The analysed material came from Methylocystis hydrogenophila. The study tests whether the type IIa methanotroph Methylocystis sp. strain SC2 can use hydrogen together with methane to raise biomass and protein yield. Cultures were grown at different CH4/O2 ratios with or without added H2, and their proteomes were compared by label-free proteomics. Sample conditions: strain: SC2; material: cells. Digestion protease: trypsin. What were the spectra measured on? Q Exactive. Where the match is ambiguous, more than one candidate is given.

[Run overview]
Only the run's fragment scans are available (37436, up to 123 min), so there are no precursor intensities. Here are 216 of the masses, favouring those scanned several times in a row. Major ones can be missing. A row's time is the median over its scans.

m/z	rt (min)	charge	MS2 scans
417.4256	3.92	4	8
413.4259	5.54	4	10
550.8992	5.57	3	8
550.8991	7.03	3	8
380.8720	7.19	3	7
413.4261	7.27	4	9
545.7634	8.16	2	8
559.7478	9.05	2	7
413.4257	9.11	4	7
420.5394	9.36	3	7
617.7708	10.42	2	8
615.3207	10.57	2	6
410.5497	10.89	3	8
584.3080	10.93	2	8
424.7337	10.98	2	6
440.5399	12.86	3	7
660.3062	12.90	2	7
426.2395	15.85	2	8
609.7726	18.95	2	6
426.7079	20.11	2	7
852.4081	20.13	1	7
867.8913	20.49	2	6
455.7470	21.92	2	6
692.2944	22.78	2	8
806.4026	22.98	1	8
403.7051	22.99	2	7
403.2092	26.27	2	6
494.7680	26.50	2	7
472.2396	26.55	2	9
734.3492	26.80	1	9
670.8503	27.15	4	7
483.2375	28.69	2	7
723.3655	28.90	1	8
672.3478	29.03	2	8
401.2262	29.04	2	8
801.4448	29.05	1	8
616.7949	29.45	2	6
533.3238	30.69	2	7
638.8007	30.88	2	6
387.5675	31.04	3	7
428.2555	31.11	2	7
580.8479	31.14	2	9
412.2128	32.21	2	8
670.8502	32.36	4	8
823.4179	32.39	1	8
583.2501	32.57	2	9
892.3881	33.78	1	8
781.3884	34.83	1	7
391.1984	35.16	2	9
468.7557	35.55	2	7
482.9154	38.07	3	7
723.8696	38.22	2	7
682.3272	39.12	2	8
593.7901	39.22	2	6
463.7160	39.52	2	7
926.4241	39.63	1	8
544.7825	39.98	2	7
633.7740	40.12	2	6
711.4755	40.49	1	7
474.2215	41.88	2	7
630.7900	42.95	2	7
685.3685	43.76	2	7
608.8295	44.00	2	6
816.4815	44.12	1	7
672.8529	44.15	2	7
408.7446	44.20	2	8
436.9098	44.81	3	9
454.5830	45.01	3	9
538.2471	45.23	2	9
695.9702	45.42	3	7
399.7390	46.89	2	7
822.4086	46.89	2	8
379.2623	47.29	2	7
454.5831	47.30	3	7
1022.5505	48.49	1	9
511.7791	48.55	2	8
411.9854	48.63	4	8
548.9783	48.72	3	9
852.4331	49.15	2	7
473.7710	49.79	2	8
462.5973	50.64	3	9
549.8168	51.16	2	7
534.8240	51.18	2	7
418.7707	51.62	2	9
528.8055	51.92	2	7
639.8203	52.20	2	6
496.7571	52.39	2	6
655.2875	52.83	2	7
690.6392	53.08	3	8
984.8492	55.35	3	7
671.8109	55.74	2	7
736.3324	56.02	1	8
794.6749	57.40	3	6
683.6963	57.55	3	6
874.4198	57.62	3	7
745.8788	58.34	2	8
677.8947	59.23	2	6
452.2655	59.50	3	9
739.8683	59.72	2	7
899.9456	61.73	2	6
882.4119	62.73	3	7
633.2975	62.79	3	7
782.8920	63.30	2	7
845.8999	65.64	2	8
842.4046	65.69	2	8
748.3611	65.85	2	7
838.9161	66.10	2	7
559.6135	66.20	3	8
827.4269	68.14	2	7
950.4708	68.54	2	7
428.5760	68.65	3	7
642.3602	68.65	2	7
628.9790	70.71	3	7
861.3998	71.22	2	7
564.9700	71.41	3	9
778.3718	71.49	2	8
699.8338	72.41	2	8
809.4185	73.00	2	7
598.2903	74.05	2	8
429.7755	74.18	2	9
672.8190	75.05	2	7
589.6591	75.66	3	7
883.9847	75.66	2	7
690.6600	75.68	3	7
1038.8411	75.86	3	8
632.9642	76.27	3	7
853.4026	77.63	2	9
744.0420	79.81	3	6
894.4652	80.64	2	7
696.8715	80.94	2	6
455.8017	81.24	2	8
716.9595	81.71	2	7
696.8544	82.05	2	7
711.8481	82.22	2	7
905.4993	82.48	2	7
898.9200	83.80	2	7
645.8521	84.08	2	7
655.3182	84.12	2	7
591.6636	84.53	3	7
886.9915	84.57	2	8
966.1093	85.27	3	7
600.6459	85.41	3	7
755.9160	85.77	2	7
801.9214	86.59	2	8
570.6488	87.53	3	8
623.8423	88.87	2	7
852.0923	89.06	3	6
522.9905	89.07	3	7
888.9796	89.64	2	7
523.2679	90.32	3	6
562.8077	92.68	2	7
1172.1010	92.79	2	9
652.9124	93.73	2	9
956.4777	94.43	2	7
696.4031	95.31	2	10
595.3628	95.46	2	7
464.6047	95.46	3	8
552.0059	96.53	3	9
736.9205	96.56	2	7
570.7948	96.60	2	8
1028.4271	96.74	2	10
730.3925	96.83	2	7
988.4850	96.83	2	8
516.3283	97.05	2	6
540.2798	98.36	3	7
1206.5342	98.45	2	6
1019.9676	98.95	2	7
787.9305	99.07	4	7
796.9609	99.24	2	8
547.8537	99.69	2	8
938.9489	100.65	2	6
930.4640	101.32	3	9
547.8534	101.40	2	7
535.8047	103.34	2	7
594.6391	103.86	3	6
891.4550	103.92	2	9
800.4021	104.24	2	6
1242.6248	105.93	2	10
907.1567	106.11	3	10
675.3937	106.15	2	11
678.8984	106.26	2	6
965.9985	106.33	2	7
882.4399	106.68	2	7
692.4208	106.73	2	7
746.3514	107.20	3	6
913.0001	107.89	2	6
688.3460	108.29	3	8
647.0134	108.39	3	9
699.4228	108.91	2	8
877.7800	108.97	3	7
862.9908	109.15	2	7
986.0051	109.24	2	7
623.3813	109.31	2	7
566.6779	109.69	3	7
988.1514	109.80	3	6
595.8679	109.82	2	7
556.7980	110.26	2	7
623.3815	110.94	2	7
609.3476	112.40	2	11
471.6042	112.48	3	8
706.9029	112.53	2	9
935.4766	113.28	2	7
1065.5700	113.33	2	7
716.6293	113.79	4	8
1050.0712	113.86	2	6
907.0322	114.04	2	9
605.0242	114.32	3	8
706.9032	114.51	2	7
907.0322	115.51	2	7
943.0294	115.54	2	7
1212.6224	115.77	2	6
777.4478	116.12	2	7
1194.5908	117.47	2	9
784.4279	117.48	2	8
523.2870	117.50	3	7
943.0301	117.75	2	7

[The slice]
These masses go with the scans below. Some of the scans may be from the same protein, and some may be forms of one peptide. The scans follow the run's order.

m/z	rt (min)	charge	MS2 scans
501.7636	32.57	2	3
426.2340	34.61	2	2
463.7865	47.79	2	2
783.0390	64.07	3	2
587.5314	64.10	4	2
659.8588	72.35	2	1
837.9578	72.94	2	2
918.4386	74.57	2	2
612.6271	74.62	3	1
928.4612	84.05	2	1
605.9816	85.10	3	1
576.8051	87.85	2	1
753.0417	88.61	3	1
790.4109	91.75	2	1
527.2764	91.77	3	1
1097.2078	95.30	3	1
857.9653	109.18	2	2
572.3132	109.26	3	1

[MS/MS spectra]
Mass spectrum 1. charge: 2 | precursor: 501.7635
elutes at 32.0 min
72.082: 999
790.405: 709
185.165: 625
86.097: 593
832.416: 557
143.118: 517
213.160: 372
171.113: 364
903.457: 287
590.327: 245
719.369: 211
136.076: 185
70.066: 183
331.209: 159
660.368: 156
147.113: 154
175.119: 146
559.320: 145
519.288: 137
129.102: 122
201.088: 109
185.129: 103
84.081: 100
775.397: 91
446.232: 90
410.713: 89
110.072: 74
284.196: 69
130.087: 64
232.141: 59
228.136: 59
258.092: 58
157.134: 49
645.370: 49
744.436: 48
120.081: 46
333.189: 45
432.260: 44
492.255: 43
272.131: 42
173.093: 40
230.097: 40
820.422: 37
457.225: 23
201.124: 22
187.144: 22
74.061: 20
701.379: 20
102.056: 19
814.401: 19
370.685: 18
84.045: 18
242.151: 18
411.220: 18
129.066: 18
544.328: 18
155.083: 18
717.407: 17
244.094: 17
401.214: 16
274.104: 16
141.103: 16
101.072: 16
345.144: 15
Top hit: VAGDTIDVGR
Certainty: 99%
From: Glyceraldehyde-3-phosphate dehydrogenase (gap, A0A3G8M9H6, Methylocystis rosea) (or a close relative)
Annotation:
72.082: imm(V)
74.061: imm(T)
86.097: imm(L/I)
101.072: internal-AG-CO
129.066: internal-AG
143.118: a2
171.113: b2
175.119: y1
228.136: b3
232.141: y2
244.094: internal-AGD
274.104: internal-GDT
331.209: y3
446.232: y4
559.320: y5
660.368: y6
775.397: y7
814.401: y8-H2O
832.416: y8
903.457: y9

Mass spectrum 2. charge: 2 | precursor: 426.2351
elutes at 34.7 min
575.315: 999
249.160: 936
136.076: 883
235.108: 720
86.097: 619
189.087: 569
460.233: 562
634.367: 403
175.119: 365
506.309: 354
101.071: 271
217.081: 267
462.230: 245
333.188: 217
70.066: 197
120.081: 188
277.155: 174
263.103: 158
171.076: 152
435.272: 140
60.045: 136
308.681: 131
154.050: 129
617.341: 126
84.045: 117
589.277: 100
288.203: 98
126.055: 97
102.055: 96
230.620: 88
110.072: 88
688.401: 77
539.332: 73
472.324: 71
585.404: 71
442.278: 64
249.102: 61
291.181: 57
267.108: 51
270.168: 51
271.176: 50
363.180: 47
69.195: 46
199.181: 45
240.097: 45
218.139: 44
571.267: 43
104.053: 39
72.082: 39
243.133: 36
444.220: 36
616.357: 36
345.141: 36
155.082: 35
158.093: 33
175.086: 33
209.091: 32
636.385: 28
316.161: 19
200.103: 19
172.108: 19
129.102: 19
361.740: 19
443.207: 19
Top hit: YIIETGR
Certainty: 98%
From: Glyceraldehyde-3-phosphate dehydrogenase (gap, A0A3G8M9H6, Methylocystis rosea)
Annotation:
84.045: imm(E-H2O)
86.097: imm(L/I)
102.055: imm(E)
136.076: imm(Y)
158.093: y1-NH3
175.119: y1
243.133: internal-IE
249.160: a2
277.155: b2
316.161: y3-NH3
333.188: y3
444.220: y4-H2O
462.230: y4
575.315: y5
688.401: y6

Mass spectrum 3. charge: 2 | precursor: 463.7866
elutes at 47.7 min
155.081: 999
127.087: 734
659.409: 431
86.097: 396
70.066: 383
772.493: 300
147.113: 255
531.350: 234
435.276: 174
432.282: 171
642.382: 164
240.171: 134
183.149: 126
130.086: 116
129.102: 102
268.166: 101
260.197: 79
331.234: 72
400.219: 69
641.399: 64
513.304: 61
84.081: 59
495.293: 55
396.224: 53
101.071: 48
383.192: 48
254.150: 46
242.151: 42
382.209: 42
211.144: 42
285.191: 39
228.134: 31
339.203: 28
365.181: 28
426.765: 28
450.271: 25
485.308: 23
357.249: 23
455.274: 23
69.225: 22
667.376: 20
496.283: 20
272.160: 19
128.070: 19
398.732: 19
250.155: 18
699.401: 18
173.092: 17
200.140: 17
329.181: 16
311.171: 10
Top hit: GPIQVTAIK
Certainty: 99%
From: Glyceraldehyde-3-phosphate dehydrogenase (gap, A0A3G8M9H6, Methylocystis rosea)
Annotation:
70.066: imm(P)
84.081: imm(K-NH3)
86.097: imm(L/I)
101.071: imm(Q)
127.087: a2
129.102: y1-H2O
130.086: y1-NH3
147.113: y1
155.081: b2
173.092: internal-TA
183.149: internal-PI-CO
200.140: internal-QV-CO
211.144: internal-PI
228.134: internal-QV
240.171: a3
242.151: internal-IQ
250.155: b3-H2O
254.150: internal-VTA-H2O
260.197: y2
268.166: b3
272.160: internal-VTA
311.171: internal-QVT-H2O
329.181: internal-QVT
331.234: y3
339.203: internal-PIQ
396.224: b4
400.219: internal-QVTA
426.765: y8-NH3 2+
432.282: y4
435.276: y8 2+
455.274: prec-NH3 2+
495.293: b5
531.350: y5
641.399: y6-H2O
642.382: y6-NH3
659.409: y6
667.376: b7
772.493: y7

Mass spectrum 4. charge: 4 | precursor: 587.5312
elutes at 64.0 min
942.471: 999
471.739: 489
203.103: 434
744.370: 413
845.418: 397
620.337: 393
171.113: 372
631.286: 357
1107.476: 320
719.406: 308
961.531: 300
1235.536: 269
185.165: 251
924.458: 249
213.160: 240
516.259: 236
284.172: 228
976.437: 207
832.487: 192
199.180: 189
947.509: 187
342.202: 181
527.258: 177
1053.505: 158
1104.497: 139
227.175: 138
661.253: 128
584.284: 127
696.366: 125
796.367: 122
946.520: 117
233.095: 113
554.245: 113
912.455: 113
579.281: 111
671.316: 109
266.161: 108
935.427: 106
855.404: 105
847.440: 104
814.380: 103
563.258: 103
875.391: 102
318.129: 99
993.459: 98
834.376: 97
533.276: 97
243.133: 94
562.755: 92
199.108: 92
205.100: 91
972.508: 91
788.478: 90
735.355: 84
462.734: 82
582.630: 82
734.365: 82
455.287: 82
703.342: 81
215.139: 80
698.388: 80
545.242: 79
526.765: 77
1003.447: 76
Top hit: GIMTTIHSYTGDQPTLDTMHK
Certainty: 90%
From: Glyceraldehyde-3-phosphate dehydrogenase (gap, A0A3G8M9H6, Methylocystis rosea)
Annotation:
171.113: b2
266.161: y2-H2O
284.172: y2
462.734: y8-H2O 2+
471.739: y8 2+
516.259: y4
526.765: y9-H2O 2+
527.258: y9-NH3 2+
631.286: y5
744.370: y6
845.418: y7
924.458: y8-H2O
942.471: y8
1053.505: y9-NH3
Probable co-eluting peptide: VLELVASSVTR, 2+, precursor 587.34. Ions: b2 213.160, b3 342.202, b4 455.287, y6 620.337, y7 719.406, y8 832.487, y9 961.531

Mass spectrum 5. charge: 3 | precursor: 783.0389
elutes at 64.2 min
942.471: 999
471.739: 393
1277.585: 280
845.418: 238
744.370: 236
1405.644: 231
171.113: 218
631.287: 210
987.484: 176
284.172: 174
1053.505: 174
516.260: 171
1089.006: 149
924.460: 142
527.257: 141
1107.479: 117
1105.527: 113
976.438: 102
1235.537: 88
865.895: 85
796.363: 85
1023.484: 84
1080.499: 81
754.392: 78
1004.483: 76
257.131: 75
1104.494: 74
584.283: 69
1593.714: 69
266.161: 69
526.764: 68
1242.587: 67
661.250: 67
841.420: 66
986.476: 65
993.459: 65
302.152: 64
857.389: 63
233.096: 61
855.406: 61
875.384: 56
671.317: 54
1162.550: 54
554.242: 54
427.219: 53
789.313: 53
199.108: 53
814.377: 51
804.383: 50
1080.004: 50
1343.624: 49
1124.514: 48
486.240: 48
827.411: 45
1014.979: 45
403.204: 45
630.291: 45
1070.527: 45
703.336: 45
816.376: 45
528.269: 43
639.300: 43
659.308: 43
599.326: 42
Same neutral mass as scan 4, in a different charge state and at about the same time. The peaks in common include that scan's b2, y2, y4, y5, y6, y7, y8 and y8 2+.
Top hit: GIMTTIHSYTGDQPTLDTMHK
Certainty: 99%
From: Glyceraldehyde-3-phosphate dehydrogenase (gap, A0A3G8M9H6, Methylocystis rosea)
Annotation:
171.113: b2
199.108: internal-PT
233.096: internal-MT
266.161: y2-H2O
284.172: y2
302.152: b3
403.204: b4
427.219: internal-PTLD
471.739: y8 2+
486.240: b5-H2O
516.260: y4
526.764: y9-H2O 2+
527.257: y9-NH3 2+
528.269: internal-PTLDT
584.283: y10-H2O 2+
599.326: b6-H2O
630.291: b12-H2O 2+
631.287: y5
639.300: b12 2+
659.308: internal-PTLDTM
744.370: y6
754.392: b7
827.411: y7-H2O
841.420: b8
845.418: y7
857.389: y15-NH3 2+
865.895: y15 2+
924.460: y8-H2O
942.471: y8
986.476: b9-H2O
1004.483: b9
1014.979: y18-NH3 2+
1023.484: y18 2+
1053.505: y9-NH3
1070.527: y9
1080.004: y19-H2O 2+
1080.499: y19-NH3 2+
1089.006: y19 2+
1105.527: b10
1162.550: b11
1242.587: y11
1277.585: b12
1343.624: y12
1405.644: b13
1593.714: y14

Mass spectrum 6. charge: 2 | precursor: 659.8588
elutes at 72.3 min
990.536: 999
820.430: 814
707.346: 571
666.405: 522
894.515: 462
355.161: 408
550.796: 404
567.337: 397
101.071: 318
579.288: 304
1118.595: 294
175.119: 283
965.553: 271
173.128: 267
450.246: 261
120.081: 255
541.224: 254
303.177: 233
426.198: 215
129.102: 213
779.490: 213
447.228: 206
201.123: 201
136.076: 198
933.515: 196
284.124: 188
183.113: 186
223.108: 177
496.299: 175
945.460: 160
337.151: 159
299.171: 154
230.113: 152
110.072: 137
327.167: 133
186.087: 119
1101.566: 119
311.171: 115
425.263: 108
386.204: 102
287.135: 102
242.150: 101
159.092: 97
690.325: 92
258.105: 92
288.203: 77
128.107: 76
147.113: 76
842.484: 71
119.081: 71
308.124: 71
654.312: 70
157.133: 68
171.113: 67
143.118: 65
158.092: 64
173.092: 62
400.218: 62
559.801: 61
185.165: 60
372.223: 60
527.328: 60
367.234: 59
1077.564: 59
Top hit: VTQGLLQEFGAR
Certainty: 99%
From: Pyruvate dehydrogenase E1 component subunit beta (EHO51_06450, A0A3G8M6G8, Methylocystis rosea)
Annotation:
101.071: imm(Q)
120.081: imm(F)
143.118: internal-GL-CO
158.092: y1-NH3
171.113: internal-GL
173.128: a2
175.119: y1
183.113: b2-H2O
186.087: internal-QG
201.123: b2
230.113: internal-TQ
242.150: internal-LQ
287.135: internal-TQG
299.171: internal-QGL
303.177: y3
311.171: b3-H2O
386.204: b4
400.218: internal-TQGL
450.246: y4
550.796: y10-H2O 2+
559.801: y10 2+
579.288: y5
690.325: y6-NH3
707.346: y6
820.430: y7
933.515: y8
990.536: y9
1101.566: y10-NH3
1118.595: y10

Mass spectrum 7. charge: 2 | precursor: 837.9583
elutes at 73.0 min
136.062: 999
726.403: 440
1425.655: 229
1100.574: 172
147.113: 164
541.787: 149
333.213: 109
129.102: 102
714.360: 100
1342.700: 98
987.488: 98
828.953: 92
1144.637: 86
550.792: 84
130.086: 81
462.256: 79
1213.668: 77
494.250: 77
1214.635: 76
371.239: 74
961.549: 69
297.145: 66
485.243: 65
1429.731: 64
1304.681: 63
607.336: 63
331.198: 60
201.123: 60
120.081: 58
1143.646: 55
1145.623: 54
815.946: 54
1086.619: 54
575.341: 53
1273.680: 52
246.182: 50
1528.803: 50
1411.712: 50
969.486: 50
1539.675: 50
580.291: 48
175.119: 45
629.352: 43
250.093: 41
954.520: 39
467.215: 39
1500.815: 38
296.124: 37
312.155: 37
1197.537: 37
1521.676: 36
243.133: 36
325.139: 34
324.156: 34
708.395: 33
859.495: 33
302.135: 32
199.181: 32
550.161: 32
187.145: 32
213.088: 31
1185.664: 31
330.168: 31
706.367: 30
Top hit: TLRPMDTATIIESVK
Certainty: 99%
From: Pyruvate dehydrogenase E1 component subunit beta (EHO51_06450, A0A3G8M6G8, Methylocystis rosea)
Annotation:
129.102: y1-H2O
130.086: y1-NH3
147.113: y1
187.145: a2
246.182: y2
312.155: internal-IES-H2O
330.168: internal-IES
333.213: y3
371.239: b3
462.256: y4
485.243: b9-H2O 2+
494.250: b9 2+
541.787: b10-H2O 2+
550.792: b10 2+
575.341: y5
607.336: b11 2+
706.367: b13-H2O 2+
714.360: b6
828.953: prec-H2O 2+
961.549: y9
969.486: b9-H2O
987.488: b9
1100.574: b10
1185.664: a11
1213.668: b11
1304.681: y12
1342.700: b12
1411.712: b13-H2O
1429.731: b13
1500.815: a14
1528.803: b14

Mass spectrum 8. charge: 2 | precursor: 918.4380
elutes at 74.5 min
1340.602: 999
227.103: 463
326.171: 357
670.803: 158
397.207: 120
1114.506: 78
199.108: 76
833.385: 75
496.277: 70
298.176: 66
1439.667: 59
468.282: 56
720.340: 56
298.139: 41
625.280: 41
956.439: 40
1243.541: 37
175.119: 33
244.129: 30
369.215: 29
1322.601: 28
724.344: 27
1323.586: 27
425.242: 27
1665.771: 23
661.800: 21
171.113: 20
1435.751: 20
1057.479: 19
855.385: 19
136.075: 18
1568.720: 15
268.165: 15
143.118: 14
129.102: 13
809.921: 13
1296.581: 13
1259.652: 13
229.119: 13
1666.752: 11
Top hit: VAPEVPEGTTMVSMTMR
Certainty: 99%
From: Pyruvate dehydrogenase E1 component subunit beta (EHO51_06450, A0A3G8M6G8, Methylocystis rosea)
Annotation:
143.118: a2
171.113: b2
175.119: y1
199.108: internal-PE-CO
227.103: internal-PE
229.119: internal-EV
268.165: b3
298.139: internal-APE
326.171: internal-PEV
369.215: a4
397.207: b4
468.282: a5
496.277: b5
625.280: y5
661.800: y12-H2O 2+
670.803: y12 2+
720.340: y13 2+
724.344: y6
833.385: y15 2+
855.385: y7
956.439: y8
1057.479: y9
1114.506: y10
1243.541: y11
1322.601: y12-H2O
1323.586: y12-NH3
1340.602: y12
1439.667: y13
1568.720: y14
1665.771: y15

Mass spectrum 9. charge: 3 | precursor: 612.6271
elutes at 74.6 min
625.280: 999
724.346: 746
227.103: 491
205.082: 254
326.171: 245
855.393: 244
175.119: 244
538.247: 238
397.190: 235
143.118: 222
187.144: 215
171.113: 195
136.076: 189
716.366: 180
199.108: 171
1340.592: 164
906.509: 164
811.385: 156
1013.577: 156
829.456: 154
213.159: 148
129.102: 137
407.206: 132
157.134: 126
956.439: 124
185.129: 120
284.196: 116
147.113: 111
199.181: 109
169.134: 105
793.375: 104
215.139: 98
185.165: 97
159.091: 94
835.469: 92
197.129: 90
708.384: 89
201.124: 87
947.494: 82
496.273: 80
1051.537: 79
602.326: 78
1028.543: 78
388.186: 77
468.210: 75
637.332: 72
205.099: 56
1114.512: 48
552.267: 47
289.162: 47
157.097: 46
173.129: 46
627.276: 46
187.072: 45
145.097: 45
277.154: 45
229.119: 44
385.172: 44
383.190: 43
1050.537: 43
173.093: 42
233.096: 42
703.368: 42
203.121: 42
The same neutral mass as scan 8, in a different charge state and at about the same time. Recurring here: that scan's b5, y1, y5, y6, y7, y8, y10 and y12.
Top hit: VAPEVPEGTTMVSMTMR
Certainty: 99%
From: Pyruvate dehydrogenase E1 component subunit beta (EHO51_06450, A0A3G8M6G8, Methylocystis rosea)
Annotation:
143.118: a2
171.113: b2
175.119: y1
326.171: internal-PEV
383.190: internal-VPEG
385.172: internal-PEGT
407.206: y3
496.273: b5
538.247: y4
552.267: internal-PEVPE
625.280: y5
724.346: y6
855.393: y7
956.439: y8
1114.512: y10
1340.592: y12

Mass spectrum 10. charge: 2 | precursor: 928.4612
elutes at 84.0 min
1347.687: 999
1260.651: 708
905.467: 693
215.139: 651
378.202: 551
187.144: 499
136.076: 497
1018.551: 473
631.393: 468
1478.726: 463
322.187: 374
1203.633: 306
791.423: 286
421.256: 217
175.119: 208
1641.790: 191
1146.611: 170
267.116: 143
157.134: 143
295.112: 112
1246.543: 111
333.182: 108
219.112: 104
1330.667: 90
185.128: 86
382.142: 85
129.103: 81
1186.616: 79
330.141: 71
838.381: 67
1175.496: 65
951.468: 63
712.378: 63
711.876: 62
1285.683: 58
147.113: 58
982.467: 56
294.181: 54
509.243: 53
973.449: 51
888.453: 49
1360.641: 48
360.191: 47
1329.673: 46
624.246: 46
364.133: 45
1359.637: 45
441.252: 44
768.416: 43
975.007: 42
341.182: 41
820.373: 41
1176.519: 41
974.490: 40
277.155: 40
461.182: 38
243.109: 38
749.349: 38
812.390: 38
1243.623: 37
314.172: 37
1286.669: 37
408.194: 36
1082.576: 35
Top hit: TLYMSGGQINC(cam)PIVFR
Certainty: 99%
From: Pyruvate dehydrogenase E1 component subunit beta (EHO51_06450, A0A3G8M6G8, Methylocystis rosea)
Annotation:
136.076: imm(Y)
175.119: y1
187.144: a2
215.139: b2
243.109: internal-GGQ
267.116: internal-YM-CO
277.155: internal-LY
295.112: internal-YM
322.187: y2
330.141: internal-SGGQ
360.191: b3-H2O
364.133: internal-YMS-H2O
378.202: b3
382.142: internal-YMS
408.194: internal-LYM
421.256: y3
509.243: b4
631.393: y5
791.423: y6
812.390: y14-H2O 2+
820.373: b8-H2O
838.381: b8
905.467: y7
951.468: b9
1018.551: y8
1146.611: y9
1203.633: y10
1243.623: y11-NH3
1260.651: y11
1329.673: y12-H2O
1330.667: y12-NH3
1347.687: y12
1478.726: y13
1641.790: y14
Probable co-eluting peptide: AIETAGFKPGVDVHLASDC(cam)AATEFFK, 3+, precursor 927.79. Ions: y1 147.113, b2 185.128, y2 294.181, b3 314.172, y3 441.252, y8 973.449, b12 1186.616, y11 1246.543, b13 1285.683

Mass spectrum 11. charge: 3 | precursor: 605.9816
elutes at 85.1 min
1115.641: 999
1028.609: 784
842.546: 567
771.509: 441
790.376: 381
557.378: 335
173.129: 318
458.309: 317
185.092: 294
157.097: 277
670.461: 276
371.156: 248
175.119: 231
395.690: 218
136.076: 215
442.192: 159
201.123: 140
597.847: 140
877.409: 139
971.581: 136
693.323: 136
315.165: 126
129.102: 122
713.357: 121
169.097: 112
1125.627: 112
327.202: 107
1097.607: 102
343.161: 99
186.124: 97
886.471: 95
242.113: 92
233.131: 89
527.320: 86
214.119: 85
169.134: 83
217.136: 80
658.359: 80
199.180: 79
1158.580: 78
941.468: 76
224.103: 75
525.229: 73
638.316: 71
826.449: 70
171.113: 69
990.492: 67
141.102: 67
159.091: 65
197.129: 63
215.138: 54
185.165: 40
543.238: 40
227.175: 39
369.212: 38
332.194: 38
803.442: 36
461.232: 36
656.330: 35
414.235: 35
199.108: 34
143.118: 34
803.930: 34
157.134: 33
Top hit: TVNVLMPALSPTMEQGK
Certainty: 99%
From: Pyruvate dehydrogenase E1 component subunit beta (EHO51_06450, A0A3G8M6G8, Methylocystis rosea)
Annotation:
129.102: y1-H2O
173.129: a2
186.124: y2-H2O
201.123: b2
315.165: b3
332.194: y3
395.690: y7 2+
414.235: b4
461.232: y4
527.320: b5
658.359: b6
693.323: y6
790.376: y7
826.449: b8
877.409: y8
990.492: y9
1158.580: y11

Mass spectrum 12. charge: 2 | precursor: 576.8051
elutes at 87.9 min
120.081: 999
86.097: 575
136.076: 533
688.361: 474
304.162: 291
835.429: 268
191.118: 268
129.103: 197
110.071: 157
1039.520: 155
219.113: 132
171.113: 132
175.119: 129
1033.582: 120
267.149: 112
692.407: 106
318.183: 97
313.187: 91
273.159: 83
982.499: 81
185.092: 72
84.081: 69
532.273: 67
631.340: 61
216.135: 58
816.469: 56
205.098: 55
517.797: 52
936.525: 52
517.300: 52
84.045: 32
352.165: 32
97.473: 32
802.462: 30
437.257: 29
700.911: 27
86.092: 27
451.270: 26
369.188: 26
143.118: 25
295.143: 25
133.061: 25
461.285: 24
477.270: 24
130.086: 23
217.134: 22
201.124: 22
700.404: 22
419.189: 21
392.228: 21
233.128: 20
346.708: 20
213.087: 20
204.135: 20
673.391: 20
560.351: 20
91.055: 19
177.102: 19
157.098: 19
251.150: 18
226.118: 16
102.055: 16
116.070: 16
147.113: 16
Top hit: IGFFGVIDER
Certainty: 99%
From: Glycosyltransferase family 1 protein (F7D13_12790, A0ABX6EMR8, Methylocystis rosea)
Annotation:
84.045: imm(E-H2O)
86.097: imm(L/I)
102.055: imm(E)
120.081: imm(F)
129.103: internal-GV-CO
143.118: a2
157.098: internal-GV
171.113: b2
175.119: y1
177.102: internal-GF-CO
205.098: internal-GF
267.149: internal-FF-CO
295.143: internal-FF
304.162: y2
318.183: b3
352.165: internal-GFF
419.189: y3
532.273: y4
631.340: y5
688.361: y6
835.429: y7
982.499: y8
1039.520: y9

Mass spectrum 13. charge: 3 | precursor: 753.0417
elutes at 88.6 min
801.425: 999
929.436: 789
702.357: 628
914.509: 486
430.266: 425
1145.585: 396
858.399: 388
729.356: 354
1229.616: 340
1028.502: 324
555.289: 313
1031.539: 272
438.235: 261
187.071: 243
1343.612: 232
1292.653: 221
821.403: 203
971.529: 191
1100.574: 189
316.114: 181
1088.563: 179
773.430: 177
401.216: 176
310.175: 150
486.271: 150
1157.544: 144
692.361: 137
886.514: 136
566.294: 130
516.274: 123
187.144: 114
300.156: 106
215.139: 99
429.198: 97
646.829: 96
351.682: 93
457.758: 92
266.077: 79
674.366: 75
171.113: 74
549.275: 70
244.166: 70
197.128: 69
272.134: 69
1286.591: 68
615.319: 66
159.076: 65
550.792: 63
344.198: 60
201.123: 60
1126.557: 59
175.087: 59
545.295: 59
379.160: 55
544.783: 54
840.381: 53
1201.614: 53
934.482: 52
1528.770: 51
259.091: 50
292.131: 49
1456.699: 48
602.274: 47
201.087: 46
Top hit: RDPSVFVIGEEVAEYQGAYK
Certainty: 99%
From: Pyruvate dehydrogenase E1 component subunit beta (EHO51_06450, A0A3G8M6G8, Methylocystis rosea)
Annotation:
159.076: internal-GE-CO
171.113: internal-IG
187.071: internal-GE
201.087: internal-AE
259.091: internal-EE
272.134: b2
292.131: internal-YQ
300.156: internal-IGE
310.175: y2
316.114: internal-GEE
351.682: b6 2+
401.216: b7 2+
429.198: internal-IGEE
438.235: y4
457.758: b8 2+
486.271: b9 2+
550.792: b10 2+
555.289: b5
566.294: y5
674.366: a6
702.357: b6
729.356: y6
773.430: a7
801.425: b7
840.381: y7-H2O
858.399: y7
886.514: a8
914.509: b8
929.436: y8
971.529: b9
1028.502: y9
1100.574: b10
1157.544: y10
1201.614: a11
1229.616: b11
1286.591: y11
1343.612: y12
1456.699: y13
1528.770: b14

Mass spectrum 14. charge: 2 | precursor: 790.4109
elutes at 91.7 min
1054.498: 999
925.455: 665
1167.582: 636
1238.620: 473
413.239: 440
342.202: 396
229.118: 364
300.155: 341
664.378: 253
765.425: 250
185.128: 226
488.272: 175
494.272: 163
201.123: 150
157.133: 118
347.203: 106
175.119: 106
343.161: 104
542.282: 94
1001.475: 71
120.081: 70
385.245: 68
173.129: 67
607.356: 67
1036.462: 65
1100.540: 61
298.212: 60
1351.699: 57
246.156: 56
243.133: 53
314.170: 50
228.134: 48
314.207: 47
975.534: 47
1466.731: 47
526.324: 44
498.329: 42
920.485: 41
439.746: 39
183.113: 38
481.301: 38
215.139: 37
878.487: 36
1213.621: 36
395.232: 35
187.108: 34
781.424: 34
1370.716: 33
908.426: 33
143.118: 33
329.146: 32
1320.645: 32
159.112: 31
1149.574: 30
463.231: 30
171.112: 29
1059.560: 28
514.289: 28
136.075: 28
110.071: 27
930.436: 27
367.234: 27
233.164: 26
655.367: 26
Top hit: IDIALEC(cam)TGLFTAR
Certainty: 99%
From: Glyceraldehyde-3-phosphate dehydrogenase (gap, A0A3G8M9H6, Methylocystis rosea)
Annotation:
120.081: imm(F)
143.118: internal-GL-CO
157.133: internal-IA-CO
171.112: internal-GL
175.119: y1
185.128: internal-IA
201.123: a2
215.139: internal-LE-CO
229.118: b2
243.133: internal-LE
246.156: y2
298.212: internal-IAL
300.155: internal-DIA
314.170: internal-ALE
314.207: a3
342.202: b3
347.203: y3
385.245: a4
395.232: b4-H2O
413.239: b4
463.231: y8 2+
494.272: y4
498.329: a5
526.324: b5
607.356: y5
655.367: b6
664.378: y6
765.425: y7
908.426: y8-NH3
925.455: y8
1054.498: y9
1149.574: y10-H2O
1167.582: y10
1238.620: y11
1351.699: y12
1466.731: y13

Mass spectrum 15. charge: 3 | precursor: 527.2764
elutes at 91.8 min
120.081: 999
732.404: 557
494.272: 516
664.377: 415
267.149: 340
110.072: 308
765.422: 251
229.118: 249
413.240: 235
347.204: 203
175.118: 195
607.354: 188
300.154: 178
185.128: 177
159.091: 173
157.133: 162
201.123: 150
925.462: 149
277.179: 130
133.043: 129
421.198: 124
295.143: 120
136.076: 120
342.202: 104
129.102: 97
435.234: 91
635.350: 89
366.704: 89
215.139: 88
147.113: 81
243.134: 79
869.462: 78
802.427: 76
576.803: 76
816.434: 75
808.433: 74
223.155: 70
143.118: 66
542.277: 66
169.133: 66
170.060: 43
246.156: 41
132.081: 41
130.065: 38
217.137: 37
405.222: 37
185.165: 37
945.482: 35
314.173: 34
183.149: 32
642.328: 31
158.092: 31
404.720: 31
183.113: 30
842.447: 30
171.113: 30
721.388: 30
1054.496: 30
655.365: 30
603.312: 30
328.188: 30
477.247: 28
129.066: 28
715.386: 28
Same neutral mass as scan 14, at another charge and at about the same time. The peaks in common include scan 14's y2, y3, y4, y5, y6, y7, y8 and y9.
Top hit: IDIALEC(cam)TGLFTAR
Certainty: 99%
From: Glyceraldehyde-3-phosphate dehydrogenase (gap, A0A3G8M9H6, Methylocystis rosea)
Annotation:
120.081: imm(F)
133.043: imm(C(cam))
143.118: internal-GL-CO
157.133: internal-IA-CO
158.092: y1-NH3
171.113: internal-GL
175.118: y1
185.128: internal-IA
201.123: a2
215.139: internal-LE-CO
229.118: b2
243.134: internal-LE
246.156: y2
300.154: internal-DIA
314.173: internal-ALE
342.202: b3
347.204: y3
413.240: b4
477.247: y4-NH3
494.272: y4
607.354: y5
655.365: b6
664.377: y6
765.422: y7
925.462: y8
1054.496: y9

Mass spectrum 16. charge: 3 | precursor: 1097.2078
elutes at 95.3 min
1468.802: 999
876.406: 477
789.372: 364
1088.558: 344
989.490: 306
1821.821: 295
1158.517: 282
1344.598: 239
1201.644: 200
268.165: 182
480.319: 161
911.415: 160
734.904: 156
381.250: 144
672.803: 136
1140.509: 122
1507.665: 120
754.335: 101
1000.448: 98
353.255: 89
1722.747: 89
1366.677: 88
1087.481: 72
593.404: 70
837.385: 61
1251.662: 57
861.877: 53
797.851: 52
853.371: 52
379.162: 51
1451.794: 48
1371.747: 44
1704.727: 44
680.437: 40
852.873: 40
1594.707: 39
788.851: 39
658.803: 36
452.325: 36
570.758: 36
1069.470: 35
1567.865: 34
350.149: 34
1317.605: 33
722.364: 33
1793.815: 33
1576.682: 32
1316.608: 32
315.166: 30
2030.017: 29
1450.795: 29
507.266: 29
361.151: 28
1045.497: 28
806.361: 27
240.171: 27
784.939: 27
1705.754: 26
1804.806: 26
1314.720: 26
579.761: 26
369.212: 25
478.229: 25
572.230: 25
Top hit: VAAQHSQDYSAWYSQVPGLIVISPSNASDAK
Certainty: 99%
From: Pyruvate dehydrogenase E1 component subunit beta (EHO51_06450, A0A3G8M6G8, Methylocystis rosea)
Annotation:
268.165: internal-PGL
315.166: y3-H2O
350.149: internal-WY
361.151: internal-YSQ-H2O
379.162: internal-YSQ
381.250: internal-PGLI
478.229: internal-YSQV
480.319: internal-PGLIV
507.266: b5
570.758: b11-H2O 2+
572.230: internal-PSNASD
579.761: b11 2+
593.404: internal-PGLIVI
672.803: b12 2+
722.364: b7
734.904: y15 2+
754.335: b13 2+
788.851: b14-H2O 2+
789.372: y8
797.851: b14 2+
837.385: b8
852.873: b15-H2O 2+
853.371: b15-NH3 2+
861.877: b15 2+
876.406: y9
911.415: b16 2+
989.490: y10
1000.448: b9
1069.470: b10-H2O
1087.481: b10
1088.558: y11
1140.509: b11-H2O
1158.517: b11
1201.644: y12
1314.720: y13
1316.608: a12
1317.605: a12 13C
1344.598: b12
1371.747: y14
1450.795: y15-H2O
1451.794: y15-H2O 13C
1468.802: y15
1507.665: b13
1567.865: y16
1576.682: b14-H2O
1594.707: b14
1704.727: b15-H2O
1722.747: b15
1793.815: a16
1804.806: b16-NH3
1821.821: b16

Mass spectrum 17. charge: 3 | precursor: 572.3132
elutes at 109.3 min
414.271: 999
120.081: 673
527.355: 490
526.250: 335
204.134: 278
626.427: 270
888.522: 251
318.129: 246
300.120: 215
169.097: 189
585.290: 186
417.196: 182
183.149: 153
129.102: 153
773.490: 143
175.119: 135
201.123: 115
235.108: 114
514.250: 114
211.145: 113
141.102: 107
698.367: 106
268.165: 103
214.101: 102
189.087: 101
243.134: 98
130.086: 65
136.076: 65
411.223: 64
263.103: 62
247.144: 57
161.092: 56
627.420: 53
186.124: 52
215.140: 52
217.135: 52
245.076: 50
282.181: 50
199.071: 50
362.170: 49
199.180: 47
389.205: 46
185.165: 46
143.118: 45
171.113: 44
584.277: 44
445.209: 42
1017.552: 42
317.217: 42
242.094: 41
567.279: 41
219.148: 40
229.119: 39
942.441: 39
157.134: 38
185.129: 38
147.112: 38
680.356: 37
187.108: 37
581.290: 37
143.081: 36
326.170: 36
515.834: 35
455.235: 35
Top hit: TSEVPALEDFVLPIGK
Certainty: 99%
From: Pyruvate dehydrogenase E1 component subunit beta (EHO51_06450, A0A3G8M6G8, Methylocystis rosea)
Annotation:
120.081: imm(F)
129.102: y1-H2O
130.086: y1-NH3
141.102: internal-PA-CO
143.118: internal-IG-CO
147.112: y1
157.134: internal-AL-CO
161.092: a2
169.097: internal-PA
171.113: internal-IG
183.149: internal-LP-CO
185.129: internal-AL
186.124: y2-H2O
187.108: y2-NH3
189.087: b2
201.123: internal-EV-CO
204.134: y2
211.145: internal-LP
215.140: internal-LE-CO
219.148: internal-FV-CO
229.119: internal-EV
235.108: internal-DF-CO
243.134: internal-LE
245.076: internal-ED
247.144: internal-FV
263.103: internal-DF
268.165: internal-VPA
282.181: internal-PAL
300.120: b3-H2O
317.217: y3
318.129: b3
326.170: internal-EVP
362.170: internal-DFV
389.205: a4
411.223: internal-PALE
414.271: y4
417.196: b4
514.250: b5
526.250: internal-PALED
527.355: y5
567.279: b6-H2O
585.290: b6
626.427: y6
680.356: b7-H2O
698.367: b7
773.490: y7
888.522: y8
942.441: b9
1017.552: y9

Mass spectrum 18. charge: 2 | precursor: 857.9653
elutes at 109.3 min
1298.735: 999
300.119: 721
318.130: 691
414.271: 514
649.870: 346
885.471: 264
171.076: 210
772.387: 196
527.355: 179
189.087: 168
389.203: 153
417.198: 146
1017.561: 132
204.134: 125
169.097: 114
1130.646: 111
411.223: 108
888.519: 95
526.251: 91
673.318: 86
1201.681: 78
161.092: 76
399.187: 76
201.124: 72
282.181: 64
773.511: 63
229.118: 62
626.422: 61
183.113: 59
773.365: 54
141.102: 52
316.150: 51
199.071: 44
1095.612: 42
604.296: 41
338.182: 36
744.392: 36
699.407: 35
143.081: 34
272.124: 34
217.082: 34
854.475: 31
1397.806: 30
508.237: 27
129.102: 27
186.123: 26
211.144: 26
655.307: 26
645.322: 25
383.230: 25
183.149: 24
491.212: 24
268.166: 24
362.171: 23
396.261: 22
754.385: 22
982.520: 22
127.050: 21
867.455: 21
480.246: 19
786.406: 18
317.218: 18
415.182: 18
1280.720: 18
The same neutral mass as scan 17, in a different charge state and at about the same time. Recurring here: that scan's b4, y2, y3, y4, y5, y6, y8 and y9.
Top hit: TSEVPALEDFVLPIGK
Certainty: 99%
From: Pyruvate dehydrogenase E1 component subunit beta (EHO51_06450, A0A3G8M6G8, Methylocystis rosea)
Annotation:
129.102: y1-H2O
141.102: internal-PA-CO
161.092: a2
169.097: internal-PA
171.076: b2-H2O
183.149: internal-LP-CO
186.123: y2-H2O
189.087: b2
199.071: internal-SE-H2O
201.124: internal-EV-CO
204.134: y2
211.144: internal-LP
217.082: internal-SE
229.118: internal-EV
268.166: internal-VPA
282.181: internal-PAL
300.119: b3-H2O
316.150: internal-SEV
317.218: y3
318.130: b3
362.171: internal-DFV
389.203: a4
396.261: y4-H2O
399.187: b4-H2O
411.223: internal-PALE
414.271: y4
417.198: b4
491.212: internal-EDFV
526.251: internal-PALED
527.355: y5
626.422: y6
649.870: y12 2+
673.318: internal-PALEDF
699.407: y13 2+
888.519: y8
1017.561: y9
1130.646: y10
1201.681: y11
1280.720: y12-H2O
1298.735: y12
1397.806: y13

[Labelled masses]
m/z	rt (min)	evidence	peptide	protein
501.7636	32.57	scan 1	VAGDTIDVGR	gap (or a close relative)
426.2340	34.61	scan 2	YIIETGR	gap
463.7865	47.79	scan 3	GPIQVTAIK	gap
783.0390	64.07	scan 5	GIMTTIHSYTGDQPTLDTMHK	gap
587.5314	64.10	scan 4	GIMTTIHSYTGDQPTLDTMHK	gap
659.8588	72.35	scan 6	VTQGLLQEFGAR	Pyruvate dehydrogenase E1 component subunit beta (A0A3G8M6G8)
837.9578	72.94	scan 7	TLRPMDTATIIESVK	Pyruvate dehydrogenase E1 component subunit beta (A0A3G8M6G8)
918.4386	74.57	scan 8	VAPEVPEGTTMVSMTMR	Pyruvate dehydrogenase E1 component subunit beta (A0A3G8M6G8)
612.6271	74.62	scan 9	VAPEVPEGTTMVSMTMR	Pyruvate dehydrogenase E1 component subunit beta (A0A3G8M6G8)
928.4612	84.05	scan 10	TLYMSGGQINC(cam)PIVFR	Pyruvate dehydrogenase E1 component subunit beta (A0A3G8M6G8)
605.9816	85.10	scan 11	TVNVLMPALSPTMEQGK	Pyruvate dehydrogenase E1 component subunit beta (A0A3G8M6G8)
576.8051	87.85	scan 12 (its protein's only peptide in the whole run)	IGFFGVIDER	Glycosyltransferase family 1 protein (A0ABX6EMR8) (rests on one peptide)
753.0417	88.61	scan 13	RDPSVFVIGEEVAEYQGAYK	Pyruvate dehydrogenase E1 component subunit beta (A0A3G8M6G8)
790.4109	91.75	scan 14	IDIALEC(cam)TGLFTAR	gap
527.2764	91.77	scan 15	IDIALEC(cam)TGLFTAR	gap
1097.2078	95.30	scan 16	VAAQHSQDYSAWYSQVPGLIVISPSNASDAK	Pyruvate dehydrogenase E1 component subunit beta (A0A3G8M6G8)
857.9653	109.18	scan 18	TSEVPALEDFVLPIGK	Pyruvate dehydrogenase E1 component subunit beta (A0A3G8M6G8)
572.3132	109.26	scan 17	TSEVPALEDFVLPIGK	Pyruvate dehydrogenase E1 component subunit beta (A0A3G8M6G8)

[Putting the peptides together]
- Scans 1, 2, 3, 4, 5, 14 and 15: 5 peptides of Glyceraldehyde-3-phosphate dehydrogenase (gap, A0A3G8M9H6, Methylocystis rosea). These scans cover residues 20-26, 62-80, 92-105 and 174-194 of its 335 residues. 1 of the peptides could also come from a close relative.
- Scans 6, 7, 8, 9, 10, 11, 13, 16, 17 and 18: 8 peptides of Pyruvate dehydrogenase E1 component subunit beta (EHO51_06450, A0A3G8M6G8, Methylocystis rosea). These scans cover residues 2-18, 154-170, 183-214, 264-279, 288-318, 343-358 and 401-415 of its 489 residues.